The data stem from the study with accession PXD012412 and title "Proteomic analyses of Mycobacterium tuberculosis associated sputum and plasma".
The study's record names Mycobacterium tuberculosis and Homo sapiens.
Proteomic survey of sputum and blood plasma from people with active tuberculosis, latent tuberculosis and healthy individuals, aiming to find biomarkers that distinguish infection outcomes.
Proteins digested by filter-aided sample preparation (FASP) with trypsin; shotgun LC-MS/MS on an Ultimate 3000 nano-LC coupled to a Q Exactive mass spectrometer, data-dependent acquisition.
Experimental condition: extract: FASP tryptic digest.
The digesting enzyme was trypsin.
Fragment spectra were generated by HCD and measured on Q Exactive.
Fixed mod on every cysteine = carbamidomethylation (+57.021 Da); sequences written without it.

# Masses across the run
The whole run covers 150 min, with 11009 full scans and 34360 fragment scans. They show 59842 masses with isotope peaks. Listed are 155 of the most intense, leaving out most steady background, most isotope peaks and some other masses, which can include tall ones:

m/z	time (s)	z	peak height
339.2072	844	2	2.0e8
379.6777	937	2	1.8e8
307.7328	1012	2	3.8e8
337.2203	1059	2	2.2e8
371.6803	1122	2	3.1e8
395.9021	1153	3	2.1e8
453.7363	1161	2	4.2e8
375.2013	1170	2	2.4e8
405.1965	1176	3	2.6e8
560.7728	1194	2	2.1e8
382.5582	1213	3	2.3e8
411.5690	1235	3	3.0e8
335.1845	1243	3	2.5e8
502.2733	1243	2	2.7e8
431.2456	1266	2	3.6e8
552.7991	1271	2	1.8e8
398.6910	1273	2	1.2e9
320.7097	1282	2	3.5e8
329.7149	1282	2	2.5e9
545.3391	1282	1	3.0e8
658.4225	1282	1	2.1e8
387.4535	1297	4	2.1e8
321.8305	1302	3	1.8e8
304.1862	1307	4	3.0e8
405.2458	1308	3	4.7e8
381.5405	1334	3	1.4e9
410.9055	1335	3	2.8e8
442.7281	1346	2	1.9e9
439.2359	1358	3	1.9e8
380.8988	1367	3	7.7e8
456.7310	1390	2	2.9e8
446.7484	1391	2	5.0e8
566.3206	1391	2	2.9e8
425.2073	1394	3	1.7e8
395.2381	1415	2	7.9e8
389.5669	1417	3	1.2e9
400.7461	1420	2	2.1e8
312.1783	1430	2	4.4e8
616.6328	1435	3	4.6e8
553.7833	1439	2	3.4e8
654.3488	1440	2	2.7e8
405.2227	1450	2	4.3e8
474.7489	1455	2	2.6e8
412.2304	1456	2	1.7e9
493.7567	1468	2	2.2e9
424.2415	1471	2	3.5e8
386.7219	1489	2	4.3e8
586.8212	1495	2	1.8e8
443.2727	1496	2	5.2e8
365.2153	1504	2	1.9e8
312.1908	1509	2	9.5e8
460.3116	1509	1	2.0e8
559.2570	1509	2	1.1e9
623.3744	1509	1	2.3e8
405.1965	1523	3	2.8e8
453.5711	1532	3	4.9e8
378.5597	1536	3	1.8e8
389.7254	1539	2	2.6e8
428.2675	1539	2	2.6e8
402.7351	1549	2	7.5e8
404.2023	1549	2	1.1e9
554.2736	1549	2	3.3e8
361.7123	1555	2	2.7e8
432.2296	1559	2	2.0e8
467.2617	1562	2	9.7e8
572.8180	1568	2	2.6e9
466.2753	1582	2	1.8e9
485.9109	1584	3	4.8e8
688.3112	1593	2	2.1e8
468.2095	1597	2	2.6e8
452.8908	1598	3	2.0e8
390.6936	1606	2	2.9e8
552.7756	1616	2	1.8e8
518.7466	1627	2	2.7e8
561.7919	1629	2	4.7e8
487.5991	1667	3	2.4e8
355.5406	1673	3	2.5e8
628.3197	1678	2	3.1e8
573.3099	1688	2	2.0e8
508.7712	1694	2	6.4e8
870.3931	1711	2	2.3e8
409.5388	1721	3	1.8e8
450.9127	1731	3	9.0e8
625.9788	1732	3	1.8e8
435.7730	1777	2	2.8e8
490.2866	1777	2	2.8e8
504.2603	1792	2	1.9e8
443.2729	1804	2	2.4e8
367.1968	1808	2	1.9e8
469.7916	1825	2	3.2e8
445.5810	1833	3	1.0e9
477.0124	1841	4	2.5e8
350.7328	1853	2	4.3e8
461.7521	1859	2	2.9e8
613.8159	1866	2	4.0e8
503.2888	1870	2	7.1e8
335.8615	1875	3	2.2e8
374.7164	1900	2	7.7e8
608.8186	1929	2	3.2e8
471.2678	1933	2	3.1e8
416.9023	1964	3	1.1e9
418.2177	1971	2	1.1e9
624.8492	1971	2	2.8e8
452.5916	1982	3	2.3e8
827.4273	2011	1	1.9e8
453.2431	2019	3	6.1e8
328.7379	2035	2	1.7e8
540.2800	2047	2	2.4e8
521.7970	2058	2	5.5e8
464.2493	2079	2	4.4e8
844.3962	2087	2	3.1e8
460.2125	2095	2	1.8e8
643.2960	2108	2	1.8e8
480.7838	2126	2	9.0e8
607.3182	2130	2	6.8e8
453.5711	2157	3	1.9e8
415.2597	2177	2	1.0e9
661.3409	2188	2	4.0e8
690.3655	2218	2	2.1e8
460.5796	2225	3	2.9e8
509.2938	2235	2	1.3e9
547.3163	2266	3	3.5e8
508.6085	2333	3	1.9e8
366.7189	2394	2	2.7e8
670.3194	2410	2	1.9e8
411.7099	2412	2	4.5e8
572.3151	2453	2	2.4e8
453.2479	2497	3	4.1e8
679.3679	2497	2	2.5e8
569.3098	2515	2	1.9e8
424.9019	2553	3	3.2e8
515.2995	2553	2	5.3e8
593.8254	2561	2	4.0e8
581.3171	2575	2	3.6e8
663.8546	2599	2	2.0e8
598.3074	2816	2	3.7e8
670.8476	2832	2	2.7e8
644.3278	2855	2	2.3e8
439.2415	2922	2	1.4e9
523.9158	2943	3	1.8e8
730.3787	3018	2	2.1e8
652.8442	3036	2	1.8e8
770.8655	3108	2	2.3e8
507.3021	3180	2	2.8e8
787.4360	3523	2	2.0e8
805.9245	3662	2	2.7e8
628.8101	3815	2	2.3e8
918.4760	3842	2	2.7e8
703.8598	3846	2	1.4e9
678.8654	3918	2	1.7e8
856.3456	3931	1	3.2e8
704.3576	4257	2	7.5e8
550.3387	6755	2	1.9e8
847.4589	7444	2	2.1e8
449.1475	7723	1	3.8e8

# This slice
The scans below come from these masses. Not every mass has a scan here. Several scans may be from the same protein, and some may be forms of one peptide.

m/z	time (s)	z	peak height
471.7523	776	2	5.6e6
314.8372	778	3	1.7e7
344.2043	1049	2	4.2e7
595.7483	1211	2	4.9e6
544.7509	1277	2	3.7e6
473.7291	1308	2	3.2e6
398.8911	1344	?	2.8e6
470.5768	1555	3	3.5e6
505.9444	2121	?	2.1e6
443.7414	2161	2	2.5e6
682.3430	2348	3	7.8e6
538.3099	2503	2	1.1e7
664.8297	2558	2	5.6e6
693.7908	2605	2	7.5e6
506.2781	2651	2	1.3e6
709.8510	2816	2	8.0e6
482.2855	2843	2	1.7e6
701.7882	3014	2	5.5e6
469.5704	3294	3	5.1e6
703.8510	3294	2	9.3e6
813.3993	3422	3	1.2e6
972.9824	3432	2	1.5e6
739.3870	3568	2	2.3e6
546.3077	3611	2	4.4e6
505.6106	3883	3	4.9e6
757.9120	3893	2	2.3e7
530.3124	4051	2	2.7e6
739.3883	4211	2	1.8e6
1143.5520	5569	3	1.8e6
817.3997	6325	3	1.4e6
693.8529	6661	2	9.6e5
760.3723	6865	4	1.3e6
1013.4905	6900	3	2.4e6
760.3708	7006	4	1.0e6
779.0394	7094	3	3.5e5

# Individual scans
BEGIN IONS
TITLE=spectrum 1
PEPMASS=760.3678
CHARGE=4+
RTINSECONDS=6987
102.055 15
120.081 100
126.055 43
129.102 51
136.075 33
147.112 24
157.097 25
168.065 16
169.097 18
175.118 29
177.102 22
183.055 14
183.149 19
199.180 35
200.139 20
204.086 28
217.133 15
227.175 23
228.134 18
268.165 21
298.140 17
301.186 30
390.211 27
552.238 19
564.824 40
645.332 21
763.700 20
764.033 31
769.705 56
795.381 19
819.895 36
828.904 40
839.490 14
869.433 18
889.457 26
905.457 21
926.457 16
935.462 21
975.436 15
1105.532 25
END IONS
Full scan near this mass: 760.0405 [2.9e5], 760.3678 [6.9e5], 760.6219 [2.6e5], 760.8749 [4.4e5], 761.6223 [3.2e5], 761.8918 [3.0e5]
Candidate: GFGGVQVSPPNENVAIYNPFRPWWER with a sodium ion in place of a proton (+21.982 Da); the site is not settled 40%
Source protein: Pancreatic alpha-amylase (AMY2A, P04746), if the peptide is right
Assignments: 175.118: y1 | 828.904: y12++ | 935.462: y14++ | 1105.532: y17++ | 769.705: y18+++ | 645.332: b7 | 926.457: b10 | 819.895: y12-H2O++ | 869.433: y13-H2O++ | 177.102: a2 | 552.238: internal PPNEN | 102.055: Imm-E | 120.081: Imm-F | 136.075: Imm-Y

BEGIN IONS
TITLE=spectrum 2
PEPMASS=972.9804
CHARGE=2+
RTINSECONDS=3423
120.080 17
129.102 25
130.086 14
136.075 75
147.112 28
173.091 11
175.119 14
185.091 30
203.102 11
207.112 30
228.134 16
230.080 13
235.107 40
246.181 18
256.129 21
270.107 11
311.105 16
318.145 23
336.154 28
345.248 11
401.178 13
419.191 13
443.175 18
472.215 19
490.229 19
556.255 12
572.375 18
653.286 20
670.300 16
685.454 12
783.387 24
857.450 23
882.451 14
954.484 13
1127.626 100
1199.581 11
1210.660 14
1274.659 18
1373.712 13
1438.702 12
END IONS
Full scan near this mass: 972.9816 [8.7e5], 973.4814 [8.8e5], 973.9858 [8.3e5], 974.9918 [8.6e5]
Candidate: YATTAYM(+15.99)PSEEINLVVK 99%
Source protein: Alpha-2-macroglobulin-like protein 1 (A2ML1, A8K2U0)
Assignments: 147.112: y1 | 246.181: y2 | 345.248: y3 | 572.375: y5 | 685.454: y6 | 1127.626: y10 | 1274.659: y11 | 235.107: b2 | 336.154: b3 | 129.102: y1-H2O | 130.086: y1-NH3 | 1210.660: y11-CH4SO | 882.451: y16-H2O++ | 318.145: b3-H2O | 419.191: b4-H2O | 490.229: b5-H2O | 653.286: b6-H2O | 207.112: a2 | 173.091: internal AT | 185.091: internal PS | 203.102: internal TT | 228.134: internal IN | 311.105: internal YM(+15.99) | 443.175: internal PSEE | 670.300: internal PSEEIN | 136.075: Imm-Y

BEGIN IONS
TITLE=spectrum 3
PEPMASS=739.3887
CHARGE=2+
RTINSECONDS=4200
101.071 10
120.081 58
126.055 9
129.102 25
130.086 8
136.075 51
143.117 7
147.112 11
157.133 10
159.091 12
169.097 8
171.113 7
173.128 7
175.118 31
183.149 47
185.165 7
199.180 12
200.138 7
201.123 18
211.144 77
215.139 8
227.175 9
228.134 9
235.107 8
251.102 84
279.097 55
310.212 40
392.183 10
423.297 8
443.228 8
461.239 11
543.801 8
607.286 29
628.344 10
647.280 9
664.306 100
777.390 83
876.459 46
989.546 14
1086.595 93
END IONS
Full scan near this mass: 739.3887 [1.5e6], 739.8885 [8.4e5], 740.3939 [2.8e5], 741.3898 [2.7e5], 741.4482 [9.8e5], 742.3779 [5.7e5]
Candidate: DYLPLVLGP(+15.99)TAM(+15.99)R 70%
Source protein: Myeloperoxidase (MPO, P05164), if the peptide is right
Assignments: 175.118: y1 | 607.286: y5 | 664.306: y6 | 777.390: y7 | 876.459: y8 | 989.546: y9 | 1086.595: y10 | 543.801: y10++ | 279.097: b2 | 392.183: b3 | 647.280: y6-NH3 | 251.102: a2 | 143.117: internal LG-CO | 171.113: internal LG | 183.149: internal LP-CO | 211.144: internal LP | 310.212: internal PLV | 423.297: internal LPLV | 136.075: Imm-Y

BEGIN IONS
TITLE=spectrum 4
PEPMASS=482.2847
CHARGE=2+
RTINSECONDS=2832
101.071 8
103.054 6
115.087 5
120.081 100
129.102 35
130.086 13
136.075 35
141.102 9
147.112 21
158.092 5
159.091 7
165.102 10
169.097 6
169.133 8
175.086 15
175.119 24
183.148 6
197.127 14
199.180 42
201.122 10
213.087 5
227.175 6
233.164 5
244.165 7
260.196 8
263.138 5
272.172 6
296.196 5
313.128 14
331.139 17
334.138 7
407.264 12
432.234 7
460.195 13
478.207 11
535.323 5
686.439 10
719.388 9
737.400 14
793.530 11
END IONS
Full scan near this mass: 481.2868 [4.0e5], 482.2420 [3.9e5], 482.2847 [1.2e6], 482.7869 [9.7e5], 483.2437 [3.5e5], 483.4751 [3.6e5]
Candidate: IIW(+15.99)QFIK 90%
Source protein: Isocitrate dehydrogenase [NADP], mitochondrial (IDH2, P48735)
Assignments: 147.112: y1 | 260.196: y2 | 407.264: y3 | 535.323: y4 | 737.400: y5 | 227.175: b2 | 129.102: y1-H2O | 130.086: y1-NH3 | 199.180: a2 | 331.139: internal W(+15.99)Q | 478.207: internal W(+15.99)QF | 101.071: Imm-Q | 120.081: Imm-F | 159.091: Imm-W

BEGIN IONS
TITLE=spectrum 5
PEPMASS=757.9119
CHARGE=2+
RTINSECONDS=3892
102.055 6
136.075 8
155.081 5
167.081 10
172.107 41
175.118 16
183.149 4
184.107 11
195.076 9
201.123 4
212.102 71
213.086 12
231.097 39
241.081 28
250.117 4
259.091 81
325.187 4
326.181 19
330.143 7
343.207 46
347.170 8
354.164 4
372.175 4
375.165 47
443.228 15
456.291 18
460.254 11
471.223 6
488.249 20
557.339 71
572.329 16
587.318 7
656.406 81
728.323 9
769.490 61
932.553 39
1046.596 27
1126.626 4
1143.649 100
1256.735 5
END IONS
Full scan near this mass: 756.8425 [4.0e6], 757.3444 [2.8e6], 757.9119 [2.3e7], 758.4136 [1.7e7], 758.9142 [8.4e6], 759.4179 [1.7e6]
Candidate: EELPNYLVTLPAR 99%
Source protein: Alpha-2-macroglobulin-like protein 1 (A2ML1, A8K2U0)
Assignments: 175.118: y1 | 343.207: y3 | 456.291: y4 | 557.339: y5 | 656.406: y6 | 769.490: y7 | 932.553: y8 | 1046.596: y9 | 1143.649: y10 | 572.329: y10++ | 1256.735: y11 | 259.091: b2 | 372.175: b3 | 326.181: y3-NH3 | 1126.626: y10-NH3 | 241.081: b2-H2O | 354.164: b3-H2O | 728.323: b6-H2O | 102.055: a1 | 231.097: a2 | 184.107: internal PN-CO | 201.123: internal VT | 212.102: internal PN | 325.187: internal LPN | 375.165: internal PNY | 488.249: internal LPNY | 587.318: internal PNYLV | 136.075: Imm-Y

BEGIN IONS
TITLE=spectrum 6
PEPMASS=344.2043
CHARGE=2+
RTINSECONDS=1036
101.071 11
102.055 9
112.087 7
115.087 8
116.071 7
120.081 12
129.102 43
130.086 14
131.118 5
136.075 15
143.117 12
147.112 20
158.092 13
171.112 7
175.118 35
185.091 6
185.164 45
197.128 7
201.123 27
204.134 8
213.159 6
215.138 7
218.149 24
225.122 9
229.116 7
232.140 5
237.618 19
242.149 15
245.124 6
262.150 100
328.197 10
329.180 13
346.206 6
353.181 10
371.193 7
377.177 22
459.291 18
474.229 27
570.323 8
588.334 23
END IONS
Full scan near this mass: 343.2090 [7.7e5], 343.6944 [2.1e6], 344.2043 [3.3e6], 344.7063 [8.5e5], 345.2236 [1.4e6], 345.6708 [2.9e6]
Candidate: GLAVEAK 60%
Assignments: 147.112: y1 | 218.149: y2 | 171.112: b2 | 242.149: b3 | 129.102: y1-H2O | 130.086: y1-NH3 | 201.123: y2-NH3 | 329.180: y3-H2O | 143.117: a2 | 371.193: internal AVEA | 102.055: Imm-E

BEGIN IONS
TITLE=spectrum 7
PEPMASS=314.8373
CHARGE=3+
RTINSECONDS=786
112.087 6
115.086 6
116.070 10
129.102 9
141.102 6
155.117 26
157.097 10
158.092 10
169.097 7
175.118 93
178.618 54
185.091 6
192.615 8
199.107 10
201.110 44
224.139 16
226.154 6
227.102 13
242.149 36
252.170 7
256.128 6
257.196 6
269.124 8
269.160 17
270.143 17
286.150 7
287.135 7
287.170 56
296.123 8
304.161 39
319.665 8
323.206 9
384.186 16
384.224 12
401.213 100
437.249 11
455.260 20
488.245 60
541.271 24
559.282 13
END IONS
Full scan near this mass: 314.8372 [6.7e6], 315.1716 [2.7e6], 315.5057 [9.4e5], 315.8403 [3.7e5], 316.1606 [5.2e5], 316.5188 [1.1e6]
Candidate: AAGALAEPSR 90%
Source protein: Uncharacterized protein (ERS007720_01441, A0A655IMQ2, Mycobacterium tuberculosis)
Assignments: 175.118: y1 | 488.245: y4 | 559.282: y5 | 384.224: b5 | 455.260: b6 | 158.092: y1-NH3 | 541.271: y5-H2O | 437.249: b6-H2O | 115.086: a2 | 242.149: internal GAL | 112.087: Imm-R-NH3

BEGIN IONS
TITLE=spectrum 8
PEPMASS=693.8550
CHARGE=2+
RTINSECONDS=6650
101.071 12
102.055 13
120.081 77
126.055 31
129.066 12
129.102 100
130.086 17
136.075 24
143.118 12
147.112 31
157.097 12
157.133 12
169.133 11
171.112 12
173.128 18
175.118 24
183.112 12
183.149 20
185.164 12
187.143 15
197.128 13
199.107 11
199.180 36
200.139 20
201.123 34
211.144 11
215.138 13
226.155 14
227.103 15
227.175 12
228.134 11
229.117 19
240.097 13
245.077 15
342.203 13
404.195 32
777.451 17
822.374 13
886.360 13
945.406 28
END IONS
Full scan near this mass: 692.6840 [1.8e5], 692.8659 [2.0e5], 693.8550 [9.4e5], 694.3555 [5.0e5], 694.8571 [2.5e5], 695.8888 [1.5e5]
Candidate: TLKVPCHFPCK 45%
Source protein: Polymeric immunoglobulin receptor (PIGR, P01833), if the peptide is right
Assignments: 147.112: y1 | 404.195: y3 | 945.406: y7 | 215.138: b2 | 129.102: y1-H2O | 130.086: y1-NH3 | 197.128: b2-H2O | 187.143: a2 | 120.081: Imm-F

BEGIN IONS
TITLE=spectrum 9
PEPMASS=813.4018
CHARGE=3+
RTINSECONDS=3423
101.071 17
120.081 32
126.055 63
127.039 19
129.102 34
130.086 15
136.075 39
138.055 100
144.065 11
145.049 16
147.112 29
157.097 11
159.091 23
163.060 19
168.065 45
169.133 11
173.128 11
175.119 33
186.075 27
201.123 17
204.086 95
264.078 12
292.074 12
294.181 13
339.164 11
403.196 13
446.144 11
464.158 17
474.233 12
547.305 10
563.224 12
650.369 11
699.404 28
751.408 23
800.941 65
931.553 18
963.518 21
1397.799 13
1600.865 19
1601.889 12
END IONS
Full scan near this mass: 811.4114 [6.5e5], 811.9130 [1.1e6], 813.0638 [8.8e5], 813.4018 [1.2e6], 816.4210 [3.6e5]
Candidate: VPGNVTAVLGETLK carrying about 1038 Da of N-glycan of unsettled composition, taking the precursor as the M+2 isotope peak 90%
Source protein: Polymeric immunoglobulin receptor (PIGR, P01833)
Assignments: 147.112: y1 | 547.305: y5 | 931.553: y9 | 129.102: y1-H2O | 130.086: y1-NH3 | 169.133: a2 | 138.055: HexNAc fragment oxonium | 144.065: HexNAc fragment oxonium | 168.065: HexNAc-2H2O oxonium | 186.075: HexNAc-H2O oxonium | 204.086: HexNAc oxonium | 699.404: Y0++ | 800.941: Y1++ | 1397.799: Y0 | 1600.865: Y1 | 173.128: internal VT-CO | 201.123: internal VT

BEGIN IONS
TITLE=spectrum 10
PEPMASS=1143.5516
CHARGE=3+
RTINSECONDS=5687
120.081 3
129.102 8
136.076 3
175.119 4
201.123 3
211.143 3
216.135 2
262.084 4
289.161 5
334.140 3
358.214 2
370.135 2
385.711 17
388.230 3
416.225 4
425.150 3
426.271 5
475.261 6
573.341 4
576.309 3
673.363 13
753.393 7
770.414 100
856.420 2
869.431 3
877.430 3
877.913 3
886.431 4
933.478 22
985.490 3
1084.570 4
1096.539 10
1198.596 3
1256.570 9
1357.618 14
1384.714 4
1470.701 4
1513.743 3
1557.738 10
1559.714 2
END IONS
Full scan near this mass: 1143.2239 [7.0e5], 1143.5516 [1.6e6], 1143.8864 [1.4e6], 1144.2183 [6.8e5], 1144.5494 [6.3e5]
Candidate: LGASIPCRSPGCPRLYHFPCATASGSFLSMK isolated at M+3 40%
Source protein: Histone-lysine N-methyltransferase 2D (KMT2D, O14686), if the peptide is right
Assignments: 856.420: y8 | 1096.539: b11 | 1256.570: b12 | 1357.618: b25++ | 129.102: y1-H2O | 120.081: Imm-F | 136.076: Imm-Y

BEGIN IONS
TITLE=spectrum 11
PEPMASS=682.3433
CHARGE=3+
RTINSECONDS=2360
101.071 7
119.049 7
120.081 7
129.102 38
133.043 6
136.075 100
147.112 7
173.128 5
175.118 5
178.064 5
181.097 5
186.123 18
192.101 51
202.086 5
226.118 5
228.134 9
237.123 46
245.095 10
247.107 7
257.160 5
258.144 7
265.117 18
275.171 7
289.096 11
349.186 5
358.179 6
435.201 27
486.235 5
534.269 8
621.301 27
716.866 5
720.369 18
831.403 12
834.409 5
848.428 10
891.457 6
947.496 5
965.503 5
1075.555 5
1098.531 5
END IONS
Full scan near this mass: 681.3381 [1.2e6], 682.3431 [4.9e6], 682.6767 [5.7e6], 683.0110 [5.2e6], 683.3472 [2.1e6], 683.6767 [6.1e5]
Candidate: YTYGKPM(+15.99)LGAVQVSVCQK 99%
Source protein: Alpha-2-macroglobulin-like protein 1 (A2ML1, A8K2U0)
Assignments: 147.112: y1 | 275.171: y2 | 435.201: y3 | 534.269: y4 | 621.301: y5 | 720.369: y6 | 848.428: y7 | 947.496: y8 | 1075.555: y10 | 716.866: y13++ | 265.117: b2 | 1098.531: b10 | 129.102: y1-H2O | 257.160: y2-H2O | 258.144: y2-NH3 | 831.403: y7-NH3 | 247.107: b2-H2O | 237.123: a2 | 186.123: internal GK | 228.134: internal VQ | 245.095: internal PM(+15.99) | 289.096: internal CQ | 349.186: internal YGK | 358.179: internal PM(+15.99)L | 486.235: internal PM(+15.99)LGA | 101.071: Imm-Q | 133.043: Imm-C(cam) | 136.075: Imm-Y

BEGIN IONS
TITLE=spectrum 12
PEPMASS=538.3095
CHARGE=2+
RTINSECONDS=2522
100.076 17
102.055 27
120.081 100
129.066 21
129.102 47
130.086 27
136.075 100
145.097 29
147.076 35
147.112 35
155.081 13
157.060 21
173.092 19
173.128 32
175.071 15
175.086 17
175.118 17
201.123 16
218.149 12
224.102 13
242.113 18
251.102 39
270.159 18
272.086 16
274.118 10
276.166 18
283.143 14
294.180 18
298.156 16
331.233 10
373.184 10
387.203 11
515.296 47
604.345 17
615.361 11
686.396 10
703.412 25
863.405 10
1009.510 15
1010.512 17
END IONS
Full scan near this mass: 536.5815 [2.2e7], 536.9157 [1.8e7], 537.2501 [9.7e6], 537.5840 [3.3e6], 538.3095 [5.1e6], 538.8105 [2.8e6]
Candidate: ATSIVAW(+15.99)LAK 75%
Source protein: Alpha-2-macroglobulin-like protein 1 (A2ML1, A8K2U0), if the peptide is right
Assignments: 147.112: y1 | 218.149: y2 | 331.233: y3 | 604.345: y5 | 703.412: y6 | 173.092: b2 | 129.102: y1-H2O | 130.086: y1-NH3 | 201.123: y2-NH3 | 515.296: y4-H2O | 155.081: b2-H2O | 242.113: b3-H2O | 145.097: a2 | 373.184: internal VAW(+15.99) | 387.203: internal AW(+15.99)L

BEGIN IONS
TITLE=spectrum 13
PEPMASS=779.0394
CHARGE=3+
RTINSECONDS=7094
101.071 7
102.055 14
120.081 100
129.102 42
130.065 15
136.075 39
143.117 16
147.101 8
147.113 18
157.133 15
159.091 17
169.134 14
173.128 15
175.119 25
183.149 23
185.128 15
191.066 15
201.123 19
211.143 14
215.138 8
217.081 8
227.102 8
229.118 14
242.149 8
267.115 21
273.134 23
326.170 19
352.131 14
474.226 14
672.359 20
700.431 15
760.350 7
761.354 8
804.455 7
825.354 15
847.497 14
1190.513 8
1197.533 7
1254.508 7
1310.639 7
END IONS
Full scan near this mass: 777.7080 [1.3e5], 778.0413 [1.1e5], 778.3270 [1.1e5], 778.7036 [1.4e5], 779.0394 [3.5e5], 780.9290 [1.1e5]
Candidate: not identified

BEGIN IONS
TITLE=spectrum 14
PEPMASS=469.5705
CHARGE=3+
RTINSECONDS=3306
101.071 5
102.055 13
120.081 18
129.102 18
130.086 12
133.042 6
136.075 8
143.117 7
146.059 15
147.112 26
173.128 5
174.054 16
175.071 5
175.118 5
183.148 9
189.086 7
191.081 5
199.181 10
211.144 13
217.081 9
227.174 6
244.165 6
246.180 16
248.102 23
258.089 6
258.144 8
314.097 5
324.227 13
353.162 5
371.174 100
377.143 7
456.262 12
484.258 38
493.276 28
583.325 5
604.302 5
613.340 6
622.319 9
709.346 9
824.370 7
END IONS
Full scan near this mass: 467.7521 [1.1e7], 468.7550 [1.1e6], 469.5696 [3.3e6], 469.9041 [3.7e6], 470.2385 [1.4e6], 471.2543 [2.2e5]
Candidate: CPLLVDSEGW(+3.99)VK 90%
Source protein: Polymeric immunoglobulin receptor (PIGR, P01833)
Assignments: 147.112: y1 | 246.180: y2 | 493.276: y4 | 622.319: y5 | 709.346: y6 | 824.370: y7 | 258.089: b2 | 371.174: b3 | 484.258: b4 | 583.325: b5 | 129.102: y1-H2O | 130.086: y1-NH3 | 604.302: y5-H2O | 353.162: b3-H2O | 133.042: a1 | 456.262: a4 | 183.148: internal PL-CO | 189.086: internal SE-CO | 199.181: internal LL-CO | 211.144: internal PL | 217.081: internal SE | 227.174: internal LL | 248.102: internal GW(+3.99) | 324.227: internal PLL | 377.143: internal EGW(+3.99) | 102.055: Imm-E

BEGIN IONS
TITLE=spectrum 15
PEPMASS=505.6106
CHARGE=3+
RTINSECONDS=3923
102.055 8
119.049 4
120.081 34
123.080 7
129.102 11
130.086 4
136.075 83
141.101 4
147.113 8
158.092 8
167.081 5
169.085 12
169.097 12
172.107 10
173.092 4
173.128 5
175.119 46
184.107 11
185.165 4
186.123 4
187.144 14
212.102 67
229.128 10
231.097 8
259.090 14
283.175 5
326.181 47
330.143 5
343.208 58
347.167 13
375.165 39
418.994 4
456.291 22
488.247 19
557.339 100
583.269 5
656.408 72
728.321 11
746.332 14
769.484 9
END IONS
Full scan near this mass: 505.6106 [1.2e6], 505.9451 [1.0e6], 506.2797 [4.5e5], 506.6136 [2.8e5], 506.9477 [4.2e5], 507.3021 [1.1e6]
The same neutral mass as scan 5, at another charge. The peaks in common include scan 5's b2, y1, y3, y4, y5, y6 and y7.
Candidate: EELPNYLVTLPAR 99%
Source protein: Alpha-2-macroglobulin-like protein 1 (A2ML1, A8K2U0)
Assignments: 175.119: y1 | 343.208: y3 | 172.107: y3++ | 456.291: y4 | 557.339: y5 | 656.408: y6 | 769.484: y7 | 259.090: b2 | 583.269: b5 | 746.332: b6 | 158.092: y1-NH3 | 229.128: y2-NH3 | 326.181: y3-NH3 | 728.321: b6-H2O | 102.055: a1 | 231.097: a2 | 141.101: internal PA-CO | 169.097: internal PA | 184.107: internal PN-CO | 212.102: internal PN | 375.165: internal PNY | 488.247: internal LPNY | 136.075: Imm-Y

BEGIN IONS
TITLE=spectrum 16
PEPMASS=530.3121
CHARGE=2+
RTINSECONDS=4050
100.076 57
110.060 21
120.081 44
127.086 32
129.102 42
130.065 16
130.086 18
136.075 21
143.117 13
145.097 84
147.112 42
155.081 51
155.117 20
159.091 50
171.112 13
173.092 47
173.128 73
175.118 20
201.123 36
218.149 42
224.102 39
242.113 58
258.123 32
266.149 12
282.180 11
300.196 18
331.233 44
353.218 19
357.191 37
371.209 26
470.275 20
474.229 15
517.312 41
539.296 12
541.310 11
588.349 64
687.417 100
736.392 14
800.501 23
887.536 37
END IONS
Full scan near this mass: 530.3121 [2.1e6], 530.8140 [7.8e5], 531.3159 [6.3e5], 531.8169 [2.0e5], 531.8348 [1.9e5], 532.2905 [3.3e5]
Candidate: ATSIVAWLAK 99%
Source protein: Alpha-2-macroglobulin-like protein 1 (A2ML1, A8K2U0)
Assignments: 147.112: y1 | 218.149: y2 | 331.233: y3 | 517.312: y4 | 588.349: y5 | 687.417: y6 | 800.501: y7 | 887.536: y8 | 173.092: b2 | 129.102: y1-H2O | 130.086: y1-NH3 | 201.123: y2-NH3 | 155.081: b2-H2O | 242.113: b3-H2O | 145.097: a2 | 143.117: internal VA-CO | 171.112: internal VA | 258.123: internal AW | 357.191: internal VAW | 371.209: internal AWL | 470.275: internal IVAW | 159.091: Imm-W

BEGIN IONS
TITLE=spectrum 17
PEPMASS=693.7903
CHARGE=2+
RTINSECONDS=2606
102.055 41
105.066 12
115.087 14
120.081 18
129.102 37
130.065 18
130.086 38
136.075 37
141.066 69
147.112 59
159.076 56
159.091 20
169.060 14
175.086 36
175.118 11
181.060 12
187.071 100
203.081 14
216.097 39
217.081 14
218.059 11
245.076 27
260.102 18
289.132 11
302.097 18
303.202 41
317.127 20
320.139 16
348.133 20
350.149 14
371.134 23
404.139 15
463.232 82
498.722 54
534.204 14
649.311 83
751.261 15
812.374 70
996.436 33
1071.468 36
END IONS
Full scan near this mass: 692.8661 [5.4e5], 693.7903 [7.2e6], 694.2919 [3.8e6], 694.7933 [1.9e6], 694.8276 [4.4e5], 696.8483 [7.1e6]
Candidate: ADEGW(+15.99)YWCGVK 75%
Source protein: Polymeric immunoglobulin receptor (PIGR, P01833), if the peptide is right
Assignments: 147.112: y1 | 303.202: y3 | 463.232: y4 | 649.311: y5 | 812.374: y6 | 1071.468: y8 | 187.071: b2 | 129.102: y1-H2O | 130.086: y1-NH3 | 169.060: b2-H2O | 159.076: a2 | 217.081: internal DE-CO | 218.059: internal CG | 245.076: internal DE | 260.102: internal GW(+15.99) | 302.097: internal DEG | 317.127: internal CGV | 350.149: internal YW | 404.139: internal WCG | 102.055: Imm-E | 136.075: Imm-Y | 159.091: Imm-W

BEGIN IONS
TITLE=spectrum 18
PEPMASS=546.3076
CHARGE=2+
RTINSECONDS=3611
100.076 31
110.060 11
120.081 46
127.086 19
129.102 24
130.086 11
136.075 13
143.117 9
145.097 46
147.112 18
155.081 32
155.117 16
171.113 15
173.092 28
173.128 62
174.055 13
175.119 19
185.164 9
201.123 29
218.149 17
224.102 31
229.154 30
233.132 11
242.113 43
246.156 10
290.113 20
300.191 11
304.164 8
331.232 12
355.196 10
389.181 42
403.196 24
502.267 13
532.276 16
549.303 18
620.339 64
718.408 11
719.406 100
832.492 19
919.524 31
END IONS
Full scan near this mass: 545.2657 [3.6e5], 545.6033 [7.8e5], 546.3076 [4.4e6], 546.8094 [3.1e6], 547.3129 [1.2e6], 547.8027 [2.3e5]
Relative to scan 16, the neutral mass is about 31.99 Da heavier. Shared peaks include that scan's b2, y1, y2 and y3. Shifted by that mass: that scan's y4 to 549.303, y5 to 620.339, y6 to 719.406, y7 to 832.492, y8 to 919.524.
Candidate: ATSIVAW(+31.99)LAK 90%
Source protein: Alpha-2-macroglobulin-like protein 1 (A2ML1, A8K2U0)
Assignments: 147.112: y1 | 218.149: y2 | 331.232: y3 | 549.303: y4 | 620.339: y5 | 719.406: y6 | 832.492: y7 | 919.524: y8 | 173.092: b2 | 129.102: y1-H2O | 130.086: y1-NH3 | 201.123: y2-NH3 | 532.276: y4-NH3 | 155.081: b2-H2O | 242.113: b3-H2O | 355.196: b4-H2O | 145.097: a2 | 143.117: internal VA-CO | 171.113: internal VA | 290.113: internal AW(+31.99) | 300.191: internal SIV | 389.181: internal VAW(+31.99) | 403.196: internal AW(+31.99)L | 502.267: internal IVAW(+31.99)

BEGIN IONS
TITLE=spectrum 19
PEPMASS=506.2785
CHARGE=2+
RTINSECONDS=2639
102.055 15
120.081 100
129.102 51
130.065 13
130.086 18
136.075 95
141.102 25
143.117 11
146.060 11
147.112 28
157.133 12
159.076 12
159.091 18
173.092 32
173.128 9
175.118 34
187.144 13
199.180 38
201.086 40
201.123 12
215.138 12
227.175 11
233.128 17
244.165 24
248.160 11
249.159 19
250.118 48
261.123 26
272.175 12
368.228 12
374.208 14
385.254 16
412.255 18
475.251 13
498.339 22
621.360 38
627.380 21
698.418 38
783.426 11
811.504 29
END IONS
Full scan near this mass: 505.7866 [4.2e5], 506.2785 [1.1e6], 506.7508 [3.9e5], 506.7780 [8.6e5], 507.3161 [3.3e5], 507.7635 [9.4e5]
Candidate: NYIPYLTK 90%
Source protein: Sterile alpha motif domain-containing protein 9 (SAMD9, Q5K651)
Assignments: 147.112: y1 | 248.160: y2 | 621.360: y5 | 129.102: y1-H2O | 130.086: y1-NH3 | 250.118: a2 | 374.208: internal YIP | 136.075: Imm-Y

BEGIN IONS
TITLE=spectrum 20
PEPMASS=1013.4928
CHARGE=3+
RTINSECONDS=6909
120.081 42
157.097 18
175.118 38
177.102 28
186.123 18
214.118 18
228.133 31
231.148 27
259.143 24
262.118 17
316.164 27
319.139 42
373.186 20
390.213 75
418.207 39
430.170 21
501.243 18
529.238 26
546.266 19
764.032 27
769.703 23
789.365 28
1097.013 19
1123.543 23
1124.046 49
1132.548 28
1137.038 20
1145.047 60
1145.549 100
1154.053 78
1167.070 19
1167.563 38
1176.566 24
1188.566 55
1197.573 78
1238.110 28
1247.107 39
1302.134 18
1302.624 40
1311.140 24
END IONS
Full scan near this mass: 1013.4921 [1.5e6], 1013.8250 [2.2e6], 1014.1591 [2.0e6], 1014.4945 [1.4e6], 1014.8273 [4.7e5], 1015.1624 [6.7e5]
Candidate: GFGGVQVSPPNENVAIYNPFRPWWER plus a sodium ion in place of a proton (+21.982 Da), site not determined 40%
Source protein: Pancreatic alpha-amylase (AMY2A, P04746), if the peptide is right
Assignments: 175.118: y1 | 1154.053: y18++ | 1197.573: y19++ | 1247.107: y20++ | 1311.140: y21++ | 262.118: b3 | 319.139: b4 | 418.207: b5 | 546.266: b6 | 1097.013: y17-NH3++ | 1145.047: y18-H2O++ | 1145.549: y18-NH3++ | 1188.566: y19-H2O++ | 1238.110: y20-H2O++ | 1302.134: y21-H2O++ | 1302.624: y21-NH3++ | 529.238: b6-NH3 | 177.102: a2 | 390.213: a5 | 157.097: internal GV | 186.123: internal NV-CO | 214.118: internal NV | 228.133: internal VQ | 120.081: Imm-F

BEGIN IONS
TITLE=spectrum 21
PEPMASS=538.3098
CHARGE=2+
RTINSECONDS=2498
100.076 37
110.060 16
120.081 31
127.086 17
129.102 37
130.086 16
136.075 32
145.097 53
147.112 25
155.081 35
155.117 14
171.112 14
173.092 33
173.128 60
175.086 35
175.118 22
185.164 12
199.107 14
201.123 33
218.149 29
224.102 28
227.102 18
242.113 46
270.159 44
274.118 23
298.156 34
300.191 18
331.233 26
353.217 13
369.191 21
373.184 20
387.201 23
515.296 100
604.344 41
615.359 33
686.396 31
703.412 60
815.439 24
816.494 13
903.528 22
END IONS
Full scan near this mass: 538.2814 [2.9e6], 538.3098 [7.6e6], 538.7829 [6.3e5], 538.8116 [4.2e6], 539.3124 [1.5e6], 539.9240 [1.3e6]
Relative to scan 16, this peptide measures about 16.00 Da heavier. Shared peaks include that scan's b2, y1, y2 and y3. Moved by the same mass: scan 16's y5 to 604.344, y6 to 703.412, y7 to 816.494, y8 to 903.528.
Candidate: ATSIVAW(+15.99)LAK 75%
Source protein: Alpha-2-macroglobulin-like protein 1 (A2ML1, A8K2U0), if the peptide is right
Assignments: 147.112: y1 | 218.149: y2 | 331.233: y3 | 604.344: y5 | 703.412: y6 | 816.494: y7 | 903.528: y8 | 173.092: b2 | 129.102: y1-H2O | 130.086: y1-NH3 | 201.123: y2-NH3 | 515.296: y4-H2O | 155.081: b2-H2O | 242.113: b3-H2O | 145.097: a2 | 300.191: internal SIV | 373.184: internal VAW(+15.99) | 387.201: internal AW(+15.99)L

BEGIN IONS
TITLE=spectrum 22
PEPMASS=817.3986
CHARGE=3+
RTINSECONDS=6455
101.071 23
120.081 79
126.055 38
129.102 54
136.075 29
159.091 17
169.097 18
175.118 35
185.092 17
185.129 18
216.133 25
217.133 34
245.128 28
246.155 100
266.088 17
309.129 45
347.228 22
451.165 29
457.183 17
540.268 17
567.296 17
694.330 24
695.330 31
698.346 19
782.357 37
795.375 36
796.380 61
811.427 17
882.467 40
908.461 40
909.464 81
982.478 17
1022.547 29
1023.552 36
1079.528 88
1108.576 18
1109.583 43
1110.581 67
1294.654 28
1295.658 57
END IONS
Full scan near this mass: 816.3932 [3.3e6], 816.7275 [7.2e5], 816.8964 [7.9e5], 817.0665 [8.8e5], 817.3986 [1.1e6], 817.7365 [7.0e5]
Candidate: APPW(+15.99)VPAM(+15.99)GFTLAPSLGCFVGSR 25%
Source protein: Translocator protein (TSPO, P30536), if the peptide is right
Assignments: 175.118: y1 | 782.357: y7 | 982.478: y9 | 1079.528: y10 | 540.268: y10++ | 169.097: b2 | 567.296: b5 | 120.081: Imm-F | 159.091: Imm-W

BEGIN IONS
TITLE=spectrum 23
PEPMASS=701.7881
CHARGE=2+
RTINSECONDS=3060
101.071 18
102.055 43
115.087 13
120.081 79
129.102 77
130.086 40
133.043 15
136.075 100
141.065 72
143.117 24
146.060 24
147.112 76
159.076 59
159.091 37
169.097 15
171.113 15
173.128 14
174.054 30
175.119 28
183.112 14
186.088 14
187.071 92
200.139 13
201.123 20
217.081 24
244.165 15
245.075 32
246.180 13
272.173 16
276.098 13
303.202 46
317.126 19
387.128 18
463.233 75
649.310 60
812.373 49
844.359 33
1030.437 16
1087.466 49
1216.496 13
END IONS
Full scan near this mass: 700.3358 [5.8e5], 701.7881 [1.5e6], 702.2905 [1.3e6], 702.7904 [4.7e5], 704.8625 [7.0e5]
Candidate: ADEGW(+31.99)YWCGVK 90%
Source protein: Polymeric immunoglobulin receptor (PIGR, P01833)
Assignments: 147.112: y1 | 246.180: y2 | 303.202: y3 | 463.233: y4 | 649.310: y5 | 812.373: y6 | 1030.437: y7 | 1087.466: y8 | 1216.496: y9 | 187.071: b2 | 129.102: y1-H2O | 130.086: y1-NH3 | 159.076: a2 | 217.081: internal DE-CO | 245.075: internal DE | 276.098: internal GW(+31.99) | 317.126: internal CGV | 102.055: Imm-E | 133.043: Imm-C(cam) | 136.075: Imm-Y | 159.091: Imm-W

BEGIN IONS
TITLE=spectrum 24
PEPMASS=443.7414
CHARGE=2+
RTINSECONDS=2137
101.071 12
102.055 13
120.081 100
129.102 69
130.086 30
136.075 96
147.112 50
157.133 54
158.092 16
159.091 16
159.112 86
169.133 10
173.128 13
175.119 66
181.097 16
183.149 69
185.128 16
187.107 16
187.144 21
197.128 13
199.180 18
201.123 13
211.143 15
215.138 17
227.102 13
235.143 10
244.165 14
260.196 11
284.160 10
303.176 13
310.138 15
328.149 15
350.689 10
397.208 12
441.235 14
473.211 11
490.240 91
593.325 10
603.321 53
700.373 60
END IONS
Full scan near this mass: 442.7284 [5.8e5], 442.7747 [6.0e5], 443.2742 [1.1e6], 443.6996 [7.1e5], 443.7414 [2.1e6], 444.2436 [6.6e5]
Candidate: SVPIWER 98%
Source protein: Sulfotransferase 2B1 (SULT2B1, O00204) (or a close relative)
Assignments: 175.119: y1 | 490.240: y3 | 603.321: y4 | 700.373: y5 | 350.689: y5++ | 187.107: b2 | 284.160: b3 | 158.092: y1-NH3 | 473.211: y3-NH3 | 159.112: a2 | 102.055: Imm-E | 159.091: Imm-W

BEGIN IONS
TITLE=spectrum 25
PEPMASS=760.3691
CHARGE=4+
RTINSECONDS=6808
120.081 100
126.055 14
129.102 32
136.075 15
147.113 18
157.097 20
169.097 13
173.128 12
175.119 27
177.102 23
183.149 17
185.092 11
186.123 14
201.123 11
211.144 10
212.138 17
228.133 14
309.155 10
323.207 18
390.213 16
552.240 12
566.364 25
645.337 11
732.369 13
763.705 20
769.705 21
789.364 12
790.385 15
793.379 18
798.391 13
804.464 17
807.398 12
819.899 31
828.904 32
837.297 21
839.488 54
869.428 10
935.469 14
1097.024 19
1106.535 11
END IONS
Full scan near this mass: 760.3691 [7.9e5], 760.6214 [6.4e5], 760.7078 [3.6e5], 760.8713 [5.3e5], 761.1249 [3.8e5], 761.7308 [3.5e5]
Candidate: GFGGVQVSPPNENVAIYNPFRPWWER + a sodium ion in place of a proton (+21.982 Da) (site open) 40%
Source protein: Pancreatic alpha-amylase (AMY2A, P04746), if the peptide is right
Assignments: 175.119: y1 | 793.379: y11++ | 828.904: y12++ | 935.469: y14++ | 769.705: y18+++ | 645.337: b7 | 732.369: b8 | 819.899: y12-H2O++ | 869.428: y13-H2O++ | 1097.024: y17-NH3++ | 177.102: a2 | 129.102: internal GV-CO | 157.097: internal GV | 185.092: internal SP | 228.133: internal VQ | 309.155: internal PPN | 552.240: internal PPNEN | 120.081: Imm-F | 136.075: Imm-Y

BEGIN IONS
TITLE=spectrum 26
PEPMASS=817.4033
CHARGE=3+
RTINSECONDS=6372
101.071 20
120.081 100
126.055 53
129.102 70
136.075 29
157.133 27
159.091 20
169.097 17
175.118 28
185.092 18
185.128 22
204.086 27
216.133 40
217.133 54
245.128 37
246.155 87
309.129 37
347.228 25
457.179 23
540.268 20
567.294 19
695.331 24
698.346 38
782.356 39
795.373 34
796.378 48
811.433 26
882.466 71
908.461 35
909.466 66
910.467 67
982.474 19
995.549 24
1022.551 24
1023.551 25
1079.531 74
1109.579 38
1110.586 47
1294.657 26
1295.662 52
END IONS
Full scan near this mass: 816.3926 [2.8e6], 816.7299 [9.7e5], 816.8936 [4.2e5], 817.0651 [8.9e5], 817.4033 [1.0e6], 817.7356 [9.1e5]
Candidate: APPW(+15.99)VPAM(+15.99)GFTLAPSLGCFVGSR 25%
Source protein: Translocator protein (TSPO, P30536), if the peptide is right
Assignments: 175.118: y1 | 782.356: y7 | 982.474: y9 | 1079.531: y10 | 540.268: y10++ | 169.097: b2 | 567.294: b5 | 245.128: y2-NH3 | 120.081: Imm-F | 159.091: Imm-W

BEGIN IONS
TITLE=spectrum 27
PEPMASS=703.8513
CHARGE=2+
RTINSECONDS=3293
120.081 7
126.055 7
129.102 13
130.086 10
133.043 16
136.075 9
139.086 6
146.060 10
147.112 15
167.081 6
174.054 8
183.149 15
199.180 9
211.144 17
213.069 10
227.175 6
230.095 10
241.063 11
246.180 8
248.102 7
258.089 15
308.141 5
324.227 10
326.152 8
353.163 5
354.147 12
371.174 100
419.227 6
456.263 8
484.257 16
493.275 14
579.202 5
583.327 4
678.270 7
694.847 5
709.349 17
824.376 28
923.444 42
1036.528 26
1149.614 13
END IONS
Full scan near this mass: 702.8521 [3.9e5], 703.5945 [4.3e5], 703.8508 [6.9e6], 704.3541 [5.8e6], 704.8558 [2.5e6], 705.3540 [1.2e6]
The same neutral mass as scan 14, in a different charge state and at about the same time. Recurring here: scan 14's b3, b4, b5, y1, y2, y4, y6 and y7.
Candidate: CPLLVDSEGW(+3.99)VK 90%
Source protein: Polymeric immunoglobulin receptor (PIGR, P01833)
Assignments: 147.112: y1 | 246.180: y2 | 493.275: y4 | 709.349: y6 | 824.376: y7 | 923.444: y8 | 1036.528: y9 | 1149.614: y10 | 258.089: b2 | 371.174: b3 | 484.257: b4 | 583.327: b5 | 129.102: y1-H2O | 130.086: y1-NH3 | 419.227: y3-NH3 | 353.163: b3-H2O | 133.043: a1 | 230.095: a2 | 456.263: a4 | 694.847: precursor-H2O++ | 183.149: internal PL-CO | 199.180: internal LL-CO | 211.144: internal PL | 227.175: internal LL | 248.102: internal GW(+3.99) | 324.227: internal PLL

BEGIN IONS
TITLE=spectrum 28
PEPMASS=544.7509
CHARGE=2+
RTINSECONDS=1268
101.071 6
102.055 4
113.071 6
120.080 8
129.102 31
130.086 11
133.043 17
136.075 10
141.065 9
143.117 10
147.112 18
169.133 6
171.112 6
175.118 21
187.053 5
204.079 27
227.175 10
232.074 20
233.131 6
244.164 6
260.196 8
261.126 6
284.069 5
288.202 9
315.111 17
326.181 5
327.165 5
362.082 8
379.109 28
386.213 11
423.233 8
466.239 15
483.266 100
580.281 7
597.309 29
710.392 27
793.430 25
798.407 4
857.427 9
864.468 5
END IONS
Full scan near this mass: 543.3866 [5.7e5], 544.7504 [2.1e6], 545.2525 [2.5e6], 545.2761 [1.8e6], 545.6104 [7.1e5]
Candidate: CAM(+15.99)LNPPNR 99%
Source protein: Elafin (PI3, P19957)
Assignments: 175.118: y1 | 386.213: y3 | 483.266: y4 | 597.309: y5 | 710.392: y6 | 857.427: y7 | 232.074: b2 | 379.109: b3 | 466.239: y4-NH3 | 580.281: y5-NH3 | 793.430: y7-CH4SO | 864.468: y8-CH4SO | 315.111: b3-CH4SO | 133.043: a1 | 204.079: a2 | 233.131: internal M(+15.99)L-CO | 261.126: internal M(+15.99)L

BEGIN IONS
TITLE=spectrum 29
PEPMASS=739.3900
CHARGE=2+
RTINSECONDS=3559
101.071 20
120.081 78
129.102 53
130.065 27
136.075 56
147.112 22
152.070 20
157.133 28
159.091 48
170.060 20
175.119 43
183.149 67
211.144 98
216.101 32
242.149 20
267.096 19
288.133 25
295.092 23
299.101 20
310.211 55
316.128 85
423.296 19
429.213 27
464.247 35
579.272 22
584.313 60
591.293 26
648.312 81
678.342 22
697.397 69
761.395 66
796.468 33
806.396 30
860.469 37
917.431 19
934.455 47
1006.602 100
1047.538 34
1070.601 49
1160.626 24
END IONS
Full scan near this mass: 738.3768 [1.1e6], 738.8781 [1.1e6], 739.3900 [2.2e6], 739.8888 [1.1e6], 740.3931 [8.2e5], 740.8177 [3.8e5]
Candidate: no confident match

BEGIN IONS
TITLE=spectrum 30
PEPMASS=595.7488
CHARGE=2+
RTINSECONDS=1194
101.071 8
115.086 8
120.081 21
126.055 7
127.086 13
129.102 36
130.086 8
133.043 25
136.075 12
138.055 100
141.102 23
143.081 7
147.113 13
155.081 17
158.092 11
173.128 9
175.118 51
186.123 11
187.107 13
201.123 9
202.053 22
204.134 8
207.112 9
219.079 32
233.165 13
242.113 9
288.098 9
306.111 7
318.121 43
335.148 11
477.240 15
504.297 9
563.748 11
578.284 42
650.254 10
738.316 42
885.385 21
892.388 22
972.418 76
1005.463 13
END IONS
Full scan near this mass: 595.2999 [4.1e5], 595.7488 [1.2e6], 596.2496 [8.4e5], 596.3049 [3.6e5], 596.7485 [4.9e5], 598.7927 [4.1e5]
Candidate: AM(+15.99)SFCTSQSR 99%
Source protein: Alpha-2-macroglobulin-like protein 1 (A2ML1, A8K2U0)
Assignments: 175.118: y1 | 477.240: y4 | 578.284: y5 | 738.316: y6 | 885.385: y7 | 972.418: y8 | 219.079: b2 | 306.111: b3 | 158.092: y1-NH3 | 155.081: b2-CH4SO | 242.113: b3-CH4SO | 288.098: b3-H2O | 650.254: b6-CH4SO | 563.748: precursor-CH4SO++ | 101.071: Imm-Q | 120.081: Imm-F | 133.043: Imm-C(cam)

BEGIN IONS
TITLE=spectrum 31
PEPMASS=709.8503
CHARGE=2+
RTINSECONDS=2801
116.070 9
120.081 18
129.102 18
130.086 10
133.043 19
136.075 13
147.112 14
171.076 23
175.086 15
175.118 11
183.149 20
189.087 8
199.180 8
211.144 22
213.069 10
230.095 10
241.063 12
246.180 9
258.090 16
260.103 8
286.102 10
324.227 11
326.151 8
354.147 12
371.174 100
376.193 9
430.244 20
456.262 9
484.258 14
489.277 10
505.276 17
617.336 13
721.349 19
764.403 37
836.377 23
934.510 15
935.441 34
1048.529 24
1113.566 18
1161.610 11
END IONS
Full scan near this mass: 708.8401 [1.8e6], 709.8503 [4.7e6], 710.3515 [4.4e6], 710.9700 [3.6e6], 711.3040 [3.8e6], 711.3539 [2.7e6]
Compared with scan 14, this peptide measures about 12.00 Da heavier. Shared peaks include scan 14's b2, b3, b4, y1 and y2. Moved by the same mass: that scan's y4 to 505.276, y6 to 721.349, y7 to 836.377.
Candidate: CPLLVDSEGW(+15.99)VK 70%
Source protein: Polymeric immunoglobulin receptor (PIGR, P01833), if the peptide is right
Assignments: 147.112: y1 | 246.180: y2 | 505.276: y4 | 721.349: y6 | 836.377: y7 | 935.441: y8 | 1048.529: y9 | 1161.610: y10 | 258.090: b2 | 371.174: b3 | 484.258: b4 | 129.102: y1-H2O | 130.086: y1-NH3 | 430.244: y3-H2O | 133.043: a1 | 230.095: a2 | 456.262: a4 | 183.149: internal PL-CO | 211.144: internal PL | 260.103: internal GW(+15.99) | 324.227: internal PLL

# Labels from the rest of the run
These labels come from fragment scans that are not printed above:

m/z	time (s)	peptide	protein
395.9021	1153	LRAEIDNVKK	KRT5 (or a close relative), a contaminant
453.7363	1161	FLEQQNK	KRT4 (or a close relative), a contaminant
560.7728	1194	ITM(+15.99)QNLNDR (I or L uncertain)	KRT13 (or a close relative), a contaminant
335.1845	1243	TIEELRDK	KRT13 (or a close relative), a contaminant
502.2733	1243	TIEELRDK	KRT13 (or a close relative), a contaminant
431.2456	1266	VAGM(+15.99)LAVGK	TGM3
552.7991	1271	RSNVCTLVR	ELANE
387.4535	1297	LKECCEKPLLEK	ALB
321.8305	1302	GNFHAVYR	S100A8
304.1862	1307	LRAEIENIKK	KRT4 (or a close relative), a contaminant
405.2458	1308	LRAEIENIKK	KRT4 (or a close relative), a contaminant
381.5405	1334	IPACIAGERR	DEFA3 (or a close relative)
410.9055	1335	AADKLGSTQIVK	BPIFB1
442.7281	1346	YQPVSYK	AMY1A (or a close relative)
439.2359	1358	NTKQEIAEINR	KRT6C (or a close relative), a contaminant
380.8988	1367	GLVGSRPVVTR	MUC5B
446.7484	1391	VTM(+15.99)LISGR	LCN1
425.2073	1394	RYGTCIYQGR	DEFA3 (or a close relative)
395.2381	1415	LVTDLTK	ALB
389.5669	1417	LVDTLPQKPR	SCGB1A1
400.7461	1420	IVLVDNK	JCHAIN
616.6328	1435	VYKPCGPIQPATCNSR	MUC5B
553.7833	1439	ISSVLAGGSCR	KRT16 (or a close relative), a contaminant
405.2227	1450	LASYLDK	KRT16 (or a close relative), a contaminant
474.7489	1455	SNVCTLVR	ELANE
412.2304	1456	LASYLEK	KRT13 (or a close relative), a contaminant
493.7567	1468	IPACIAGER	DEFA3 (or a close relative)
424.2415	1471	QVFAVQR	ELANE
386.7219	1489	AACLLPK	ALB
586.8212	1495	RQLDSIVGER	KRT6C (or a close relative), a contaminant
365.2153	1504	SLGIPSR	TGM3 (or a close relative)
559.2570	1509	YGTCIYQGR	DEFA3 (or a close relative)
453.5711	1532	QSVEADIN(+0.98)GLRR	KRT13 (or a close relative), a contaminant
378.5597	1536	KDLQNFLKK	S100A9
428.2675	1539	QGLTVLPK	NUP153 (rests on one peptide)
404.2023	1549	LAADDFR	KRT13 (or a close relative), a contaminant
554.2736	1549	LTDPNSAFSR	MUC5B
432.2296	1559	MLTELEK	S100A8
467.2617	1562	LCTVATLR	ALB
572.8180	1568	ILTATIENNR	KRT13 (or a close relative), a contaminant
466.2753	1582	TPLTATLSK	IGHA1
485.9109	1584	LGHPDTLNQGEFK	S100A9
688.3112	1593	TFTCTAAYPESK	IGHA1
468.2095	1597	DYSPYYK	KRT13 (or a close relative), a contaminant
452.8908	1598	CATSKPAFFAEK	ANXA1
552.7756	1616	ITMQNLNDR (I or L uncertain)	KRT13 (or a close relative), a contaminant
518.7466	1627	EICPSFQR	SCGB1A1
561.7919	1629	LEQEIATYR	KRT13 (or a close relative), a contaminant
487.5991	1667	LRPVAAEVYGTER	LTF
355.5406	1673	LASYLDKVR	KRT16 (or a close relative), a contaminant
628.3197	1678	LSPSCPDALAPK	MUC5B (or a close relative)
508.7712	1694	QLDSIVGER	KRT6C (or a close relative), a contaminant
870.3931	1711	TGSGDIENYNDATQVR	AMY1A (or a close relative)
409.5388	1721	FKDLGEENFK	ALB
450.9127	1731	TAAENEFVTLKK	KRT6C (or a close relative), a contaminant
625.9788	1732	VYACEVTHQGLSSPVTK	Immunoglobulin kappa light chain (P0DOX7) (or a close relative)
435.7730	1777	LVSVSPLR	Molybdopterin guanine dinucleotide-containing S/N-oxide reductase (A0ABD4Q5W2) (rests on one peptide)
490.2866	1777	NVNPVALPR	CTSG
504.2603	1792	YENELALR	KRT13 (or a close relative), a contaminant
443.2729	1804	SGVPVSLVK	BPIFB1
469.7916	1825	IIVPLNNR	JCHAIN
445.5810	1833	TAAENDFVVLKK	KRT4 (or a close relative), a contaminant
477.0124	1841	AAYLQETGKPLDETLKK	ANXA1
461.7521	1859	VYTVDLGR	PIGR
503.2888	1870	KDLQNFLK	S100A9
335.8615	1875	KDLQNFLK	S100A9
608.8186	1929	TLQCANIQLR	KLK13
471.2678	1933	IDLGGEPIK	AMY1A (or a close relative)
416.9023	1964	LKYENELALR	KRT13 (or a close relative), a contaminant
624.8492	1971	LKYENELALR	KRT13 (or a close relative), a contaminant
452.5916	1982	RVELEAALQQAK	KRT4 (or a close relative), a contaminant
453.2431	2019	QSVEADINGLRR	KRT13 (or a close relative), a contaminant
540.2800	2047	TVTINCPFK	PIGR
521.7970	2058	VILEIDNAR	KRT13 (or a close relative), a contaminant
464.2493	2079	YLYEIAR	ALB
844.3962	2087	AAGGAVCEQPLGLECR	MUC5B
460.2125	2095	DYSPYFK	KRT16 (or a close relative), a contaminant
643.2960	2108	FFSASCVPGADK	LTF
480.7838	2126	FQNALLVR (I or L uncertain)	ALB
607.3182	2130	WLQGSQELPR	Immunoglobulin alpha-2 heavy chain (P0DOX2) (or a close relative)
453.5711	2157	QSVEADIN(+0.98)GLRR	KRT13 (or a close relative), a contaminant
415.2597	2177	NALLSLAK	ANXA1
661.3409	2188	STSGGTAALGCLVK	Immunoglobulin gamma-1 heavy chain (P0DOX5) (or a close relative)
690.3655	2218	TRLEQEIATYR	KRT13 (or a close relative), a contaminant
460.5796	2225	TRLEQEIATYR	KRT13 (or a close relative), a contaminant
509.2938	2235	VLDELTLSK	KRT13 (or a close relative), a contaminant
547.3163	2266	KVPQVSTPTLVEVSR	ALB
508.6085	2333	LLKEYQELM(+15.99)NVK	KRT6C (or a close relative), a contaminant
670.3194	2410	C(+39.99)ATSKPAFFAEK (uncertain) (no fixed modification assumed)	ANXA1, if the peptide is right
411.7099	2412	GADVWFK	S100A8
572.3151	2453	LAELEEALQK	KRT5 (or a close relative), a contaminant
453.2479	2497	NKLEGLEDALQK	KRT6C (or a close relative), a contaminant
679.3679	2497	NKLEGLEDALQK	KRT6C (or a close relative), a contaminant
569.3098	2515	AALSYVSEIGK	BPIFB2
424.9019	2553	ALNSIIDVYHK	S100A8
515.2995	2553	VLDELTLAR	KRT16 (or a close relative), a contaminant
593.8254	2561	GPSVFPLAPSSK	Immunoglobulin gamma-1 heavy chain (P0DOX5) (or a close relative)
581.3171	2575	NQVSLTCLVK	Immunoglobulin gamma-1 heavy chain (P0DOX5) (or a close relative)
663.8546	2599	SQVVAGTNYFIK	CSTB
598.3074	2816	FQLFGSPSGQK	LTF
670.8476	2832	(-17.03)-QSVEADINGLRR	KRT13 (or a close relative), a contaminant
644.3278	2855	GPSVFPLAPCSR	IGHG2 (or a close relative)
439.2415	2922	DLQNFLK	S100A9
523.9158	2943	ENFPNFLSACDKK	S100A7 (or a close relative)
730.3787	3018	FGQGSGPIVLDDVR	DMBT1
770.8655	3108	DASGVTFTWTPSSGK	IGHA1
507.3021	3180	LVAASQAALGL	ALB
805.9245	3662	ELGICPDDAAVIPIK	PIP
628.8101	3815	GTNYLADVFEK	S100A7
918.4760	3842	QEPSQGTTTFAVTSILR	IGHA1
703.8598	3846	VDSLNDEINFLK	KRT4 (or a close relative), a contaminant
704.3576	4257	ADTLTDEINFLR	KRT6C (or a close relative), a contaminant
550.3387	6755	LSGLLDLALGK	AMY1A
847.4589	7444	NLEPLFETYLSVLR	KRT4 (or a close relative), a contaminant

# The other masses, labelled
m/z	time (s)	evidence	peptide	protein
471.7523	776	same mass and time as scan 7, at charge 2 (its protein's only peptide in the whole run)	AAGALAEPSR	Uncharacterized protein (A0A655IMQ2) (rests on one peptide)
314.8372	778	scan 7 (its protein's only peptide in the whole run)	AAGALAEPSR	Uncharacterized protein (A0A655IMQ2) (rests on one peptide)
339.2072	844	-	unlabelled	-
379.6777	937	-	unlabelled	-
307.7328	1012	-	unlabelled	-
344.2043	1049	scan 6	GLAVEAK (uncertain)	-
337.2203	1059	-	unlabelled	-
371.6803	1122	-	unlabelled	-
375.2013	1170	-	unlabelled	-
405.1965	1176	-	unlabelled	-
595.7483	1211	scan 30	AM(+15.99)SFCTSQSR	A2ML1
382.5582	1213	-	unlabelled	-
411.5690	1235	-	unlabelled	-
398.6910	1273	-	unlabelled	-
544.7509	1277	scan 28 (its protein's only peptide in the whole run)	CAM(+15.99)LNPPNR	PI3 (rests on one peptide)
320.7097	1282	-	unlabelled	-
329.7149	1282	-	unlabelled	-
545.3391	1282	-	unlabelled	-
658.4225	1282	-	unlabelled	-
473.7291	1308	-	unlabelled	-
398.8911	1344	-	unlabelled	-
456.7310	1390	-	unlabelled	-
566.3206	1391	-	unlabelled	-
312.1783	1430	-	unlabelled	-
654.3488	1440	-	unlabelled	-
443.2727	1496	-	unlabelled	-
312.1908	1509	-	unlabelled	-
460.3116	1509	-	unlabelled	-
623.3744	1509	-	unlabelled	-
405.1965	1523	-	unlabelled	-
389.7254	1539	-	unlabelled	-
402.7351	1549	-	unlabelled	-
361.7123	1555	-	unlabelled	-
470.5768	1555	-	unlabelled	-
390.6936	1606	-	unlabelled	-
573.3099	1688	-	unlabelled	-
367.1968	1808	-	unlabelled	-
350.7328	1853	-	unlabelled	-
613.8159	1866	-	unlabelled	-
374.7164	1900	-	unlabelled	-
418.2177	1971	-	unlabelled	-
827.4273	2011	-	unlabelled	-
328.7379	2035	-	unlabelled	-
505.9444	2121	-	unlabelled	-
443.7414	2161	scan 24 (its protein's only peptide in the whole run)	SVPIWER	SULT2B1 (or a close relative) (rests on one peptide)
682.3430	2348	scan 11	YTYGKPM(+15.99)LGAVQVSVCQK	A2ML1
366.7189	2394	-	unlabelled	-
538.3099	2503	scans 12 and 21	ATSIVAW(+15.99)LAK (uncertain)	A2ML1, if the peptide is right
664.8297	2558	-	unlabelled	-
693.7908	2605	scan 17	ADEGW(+15.99)YWCGVK (uncertain)	PIGR, if the peptide is right
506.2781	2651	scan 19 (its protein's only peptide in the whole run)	NYIPYLTK	SAMD9 (rests on one peptide)
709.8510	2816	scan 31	CPLLVDSEGW(+15.99)VK (uncertain)	PIGR, if the peptide is right
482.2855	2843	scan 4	IIW(+15.99)QFIK	IDH2
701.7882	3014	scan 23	ADEGW(+31.99)YWCGVK	PIGR
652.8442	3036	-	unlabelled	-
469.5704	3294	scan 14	CPLLVDSEGW(+3.99)VK	PIGR
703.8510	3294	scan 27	CPLLVDSEGW(+3.99)VK	PIGR
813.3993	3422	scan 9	VPGNVTAVLGETLK, glycosylated (about 1038 Da of glycan, composition uncertain), taking the precursor as the M+2 isotope peak	PIGR
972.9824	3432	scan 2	YATTAYM(+15.99)PSEEINLVVK	A2ML1
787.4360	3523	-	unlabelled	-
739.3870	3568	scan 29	unlabelled	-
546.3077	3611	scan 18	ATSIVAW(+31.99)LAK	A2ML1
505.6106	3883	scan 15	EELPNYLVTLPAR	A2ML1
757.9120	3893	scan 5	EELPNYLVTLPAR	A2ML1
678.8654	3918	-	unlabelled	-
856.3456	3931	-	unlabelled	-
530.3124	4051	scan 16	ATSIVAWLAK	A2ML1
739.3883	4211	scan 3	DYLPLVLGP(+15.99)TAM(+15.99)R (uncertain)	MPO, if the peptide is right
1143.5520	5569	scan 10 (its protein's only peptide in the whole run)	LGASIPCRSPGCPRLYHFPCATASGSFLSMK isolated at M+3 (only a guess)	KMT2D, if the peptide is right (rests on one peptide)
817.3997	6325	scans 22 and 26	APPW(+15.99)VPAM(+15.99)GFTLAPSLGCFVGSR (only a guess)	TSPO, if the peptide is right
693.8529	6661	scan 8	TLKVPCHFPCK (only a guess)	PIGR, if the peptide is right
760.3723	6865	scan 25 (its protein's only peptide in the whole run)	GFGGVQVSPPNENVAIYNPFRPWWER with a sodium ion in place of a proton (+21.982 Da) (unlocalised) (only a guess)	AMY2A, if the peptide is right (rests on one peptide)
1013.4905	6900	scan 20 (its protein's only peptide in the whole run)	GFGGVQVSPPNENVAIYNPFRPWWER and a sodium ion in place of a proton (+21.982 Da), position not fixed by the fragments (only a guess)	AMY2A, if the peptide is right (rests on one peptide)
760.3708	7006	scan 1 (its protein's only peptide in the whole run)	GFGGVQVSPPNENVAIYNPFRPWWER with a sodium ion in place of a proton (+21.982 Da); the site is not settled (only a guess)	AMY2A, if the peptide is right (rests on one peptide)
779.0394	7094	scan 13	unlabelled	-
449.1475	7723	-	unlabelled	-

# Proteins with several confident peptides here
- Scans 2, 5, 11, 15, 16, 18 and 30: 5 peptides of Alpha-2-macroglobulin-like protein 1 (A2ML1, A8K2U0). These scans cover residues 18-30, 244-261, 765-774, 1218-1227 and 1251-1267 of its 1454 residues. Scans 12 and 21 may belong here too.
- Scans 9, 14, 23 and 27: 3 peptides of Polymeric immunoglobulin receptor (PIGR, P01833). These scans cover residues 395-406, 466-479 and 537-547 of its 764 residues. Scans 8, 17 and 31 may belong here too.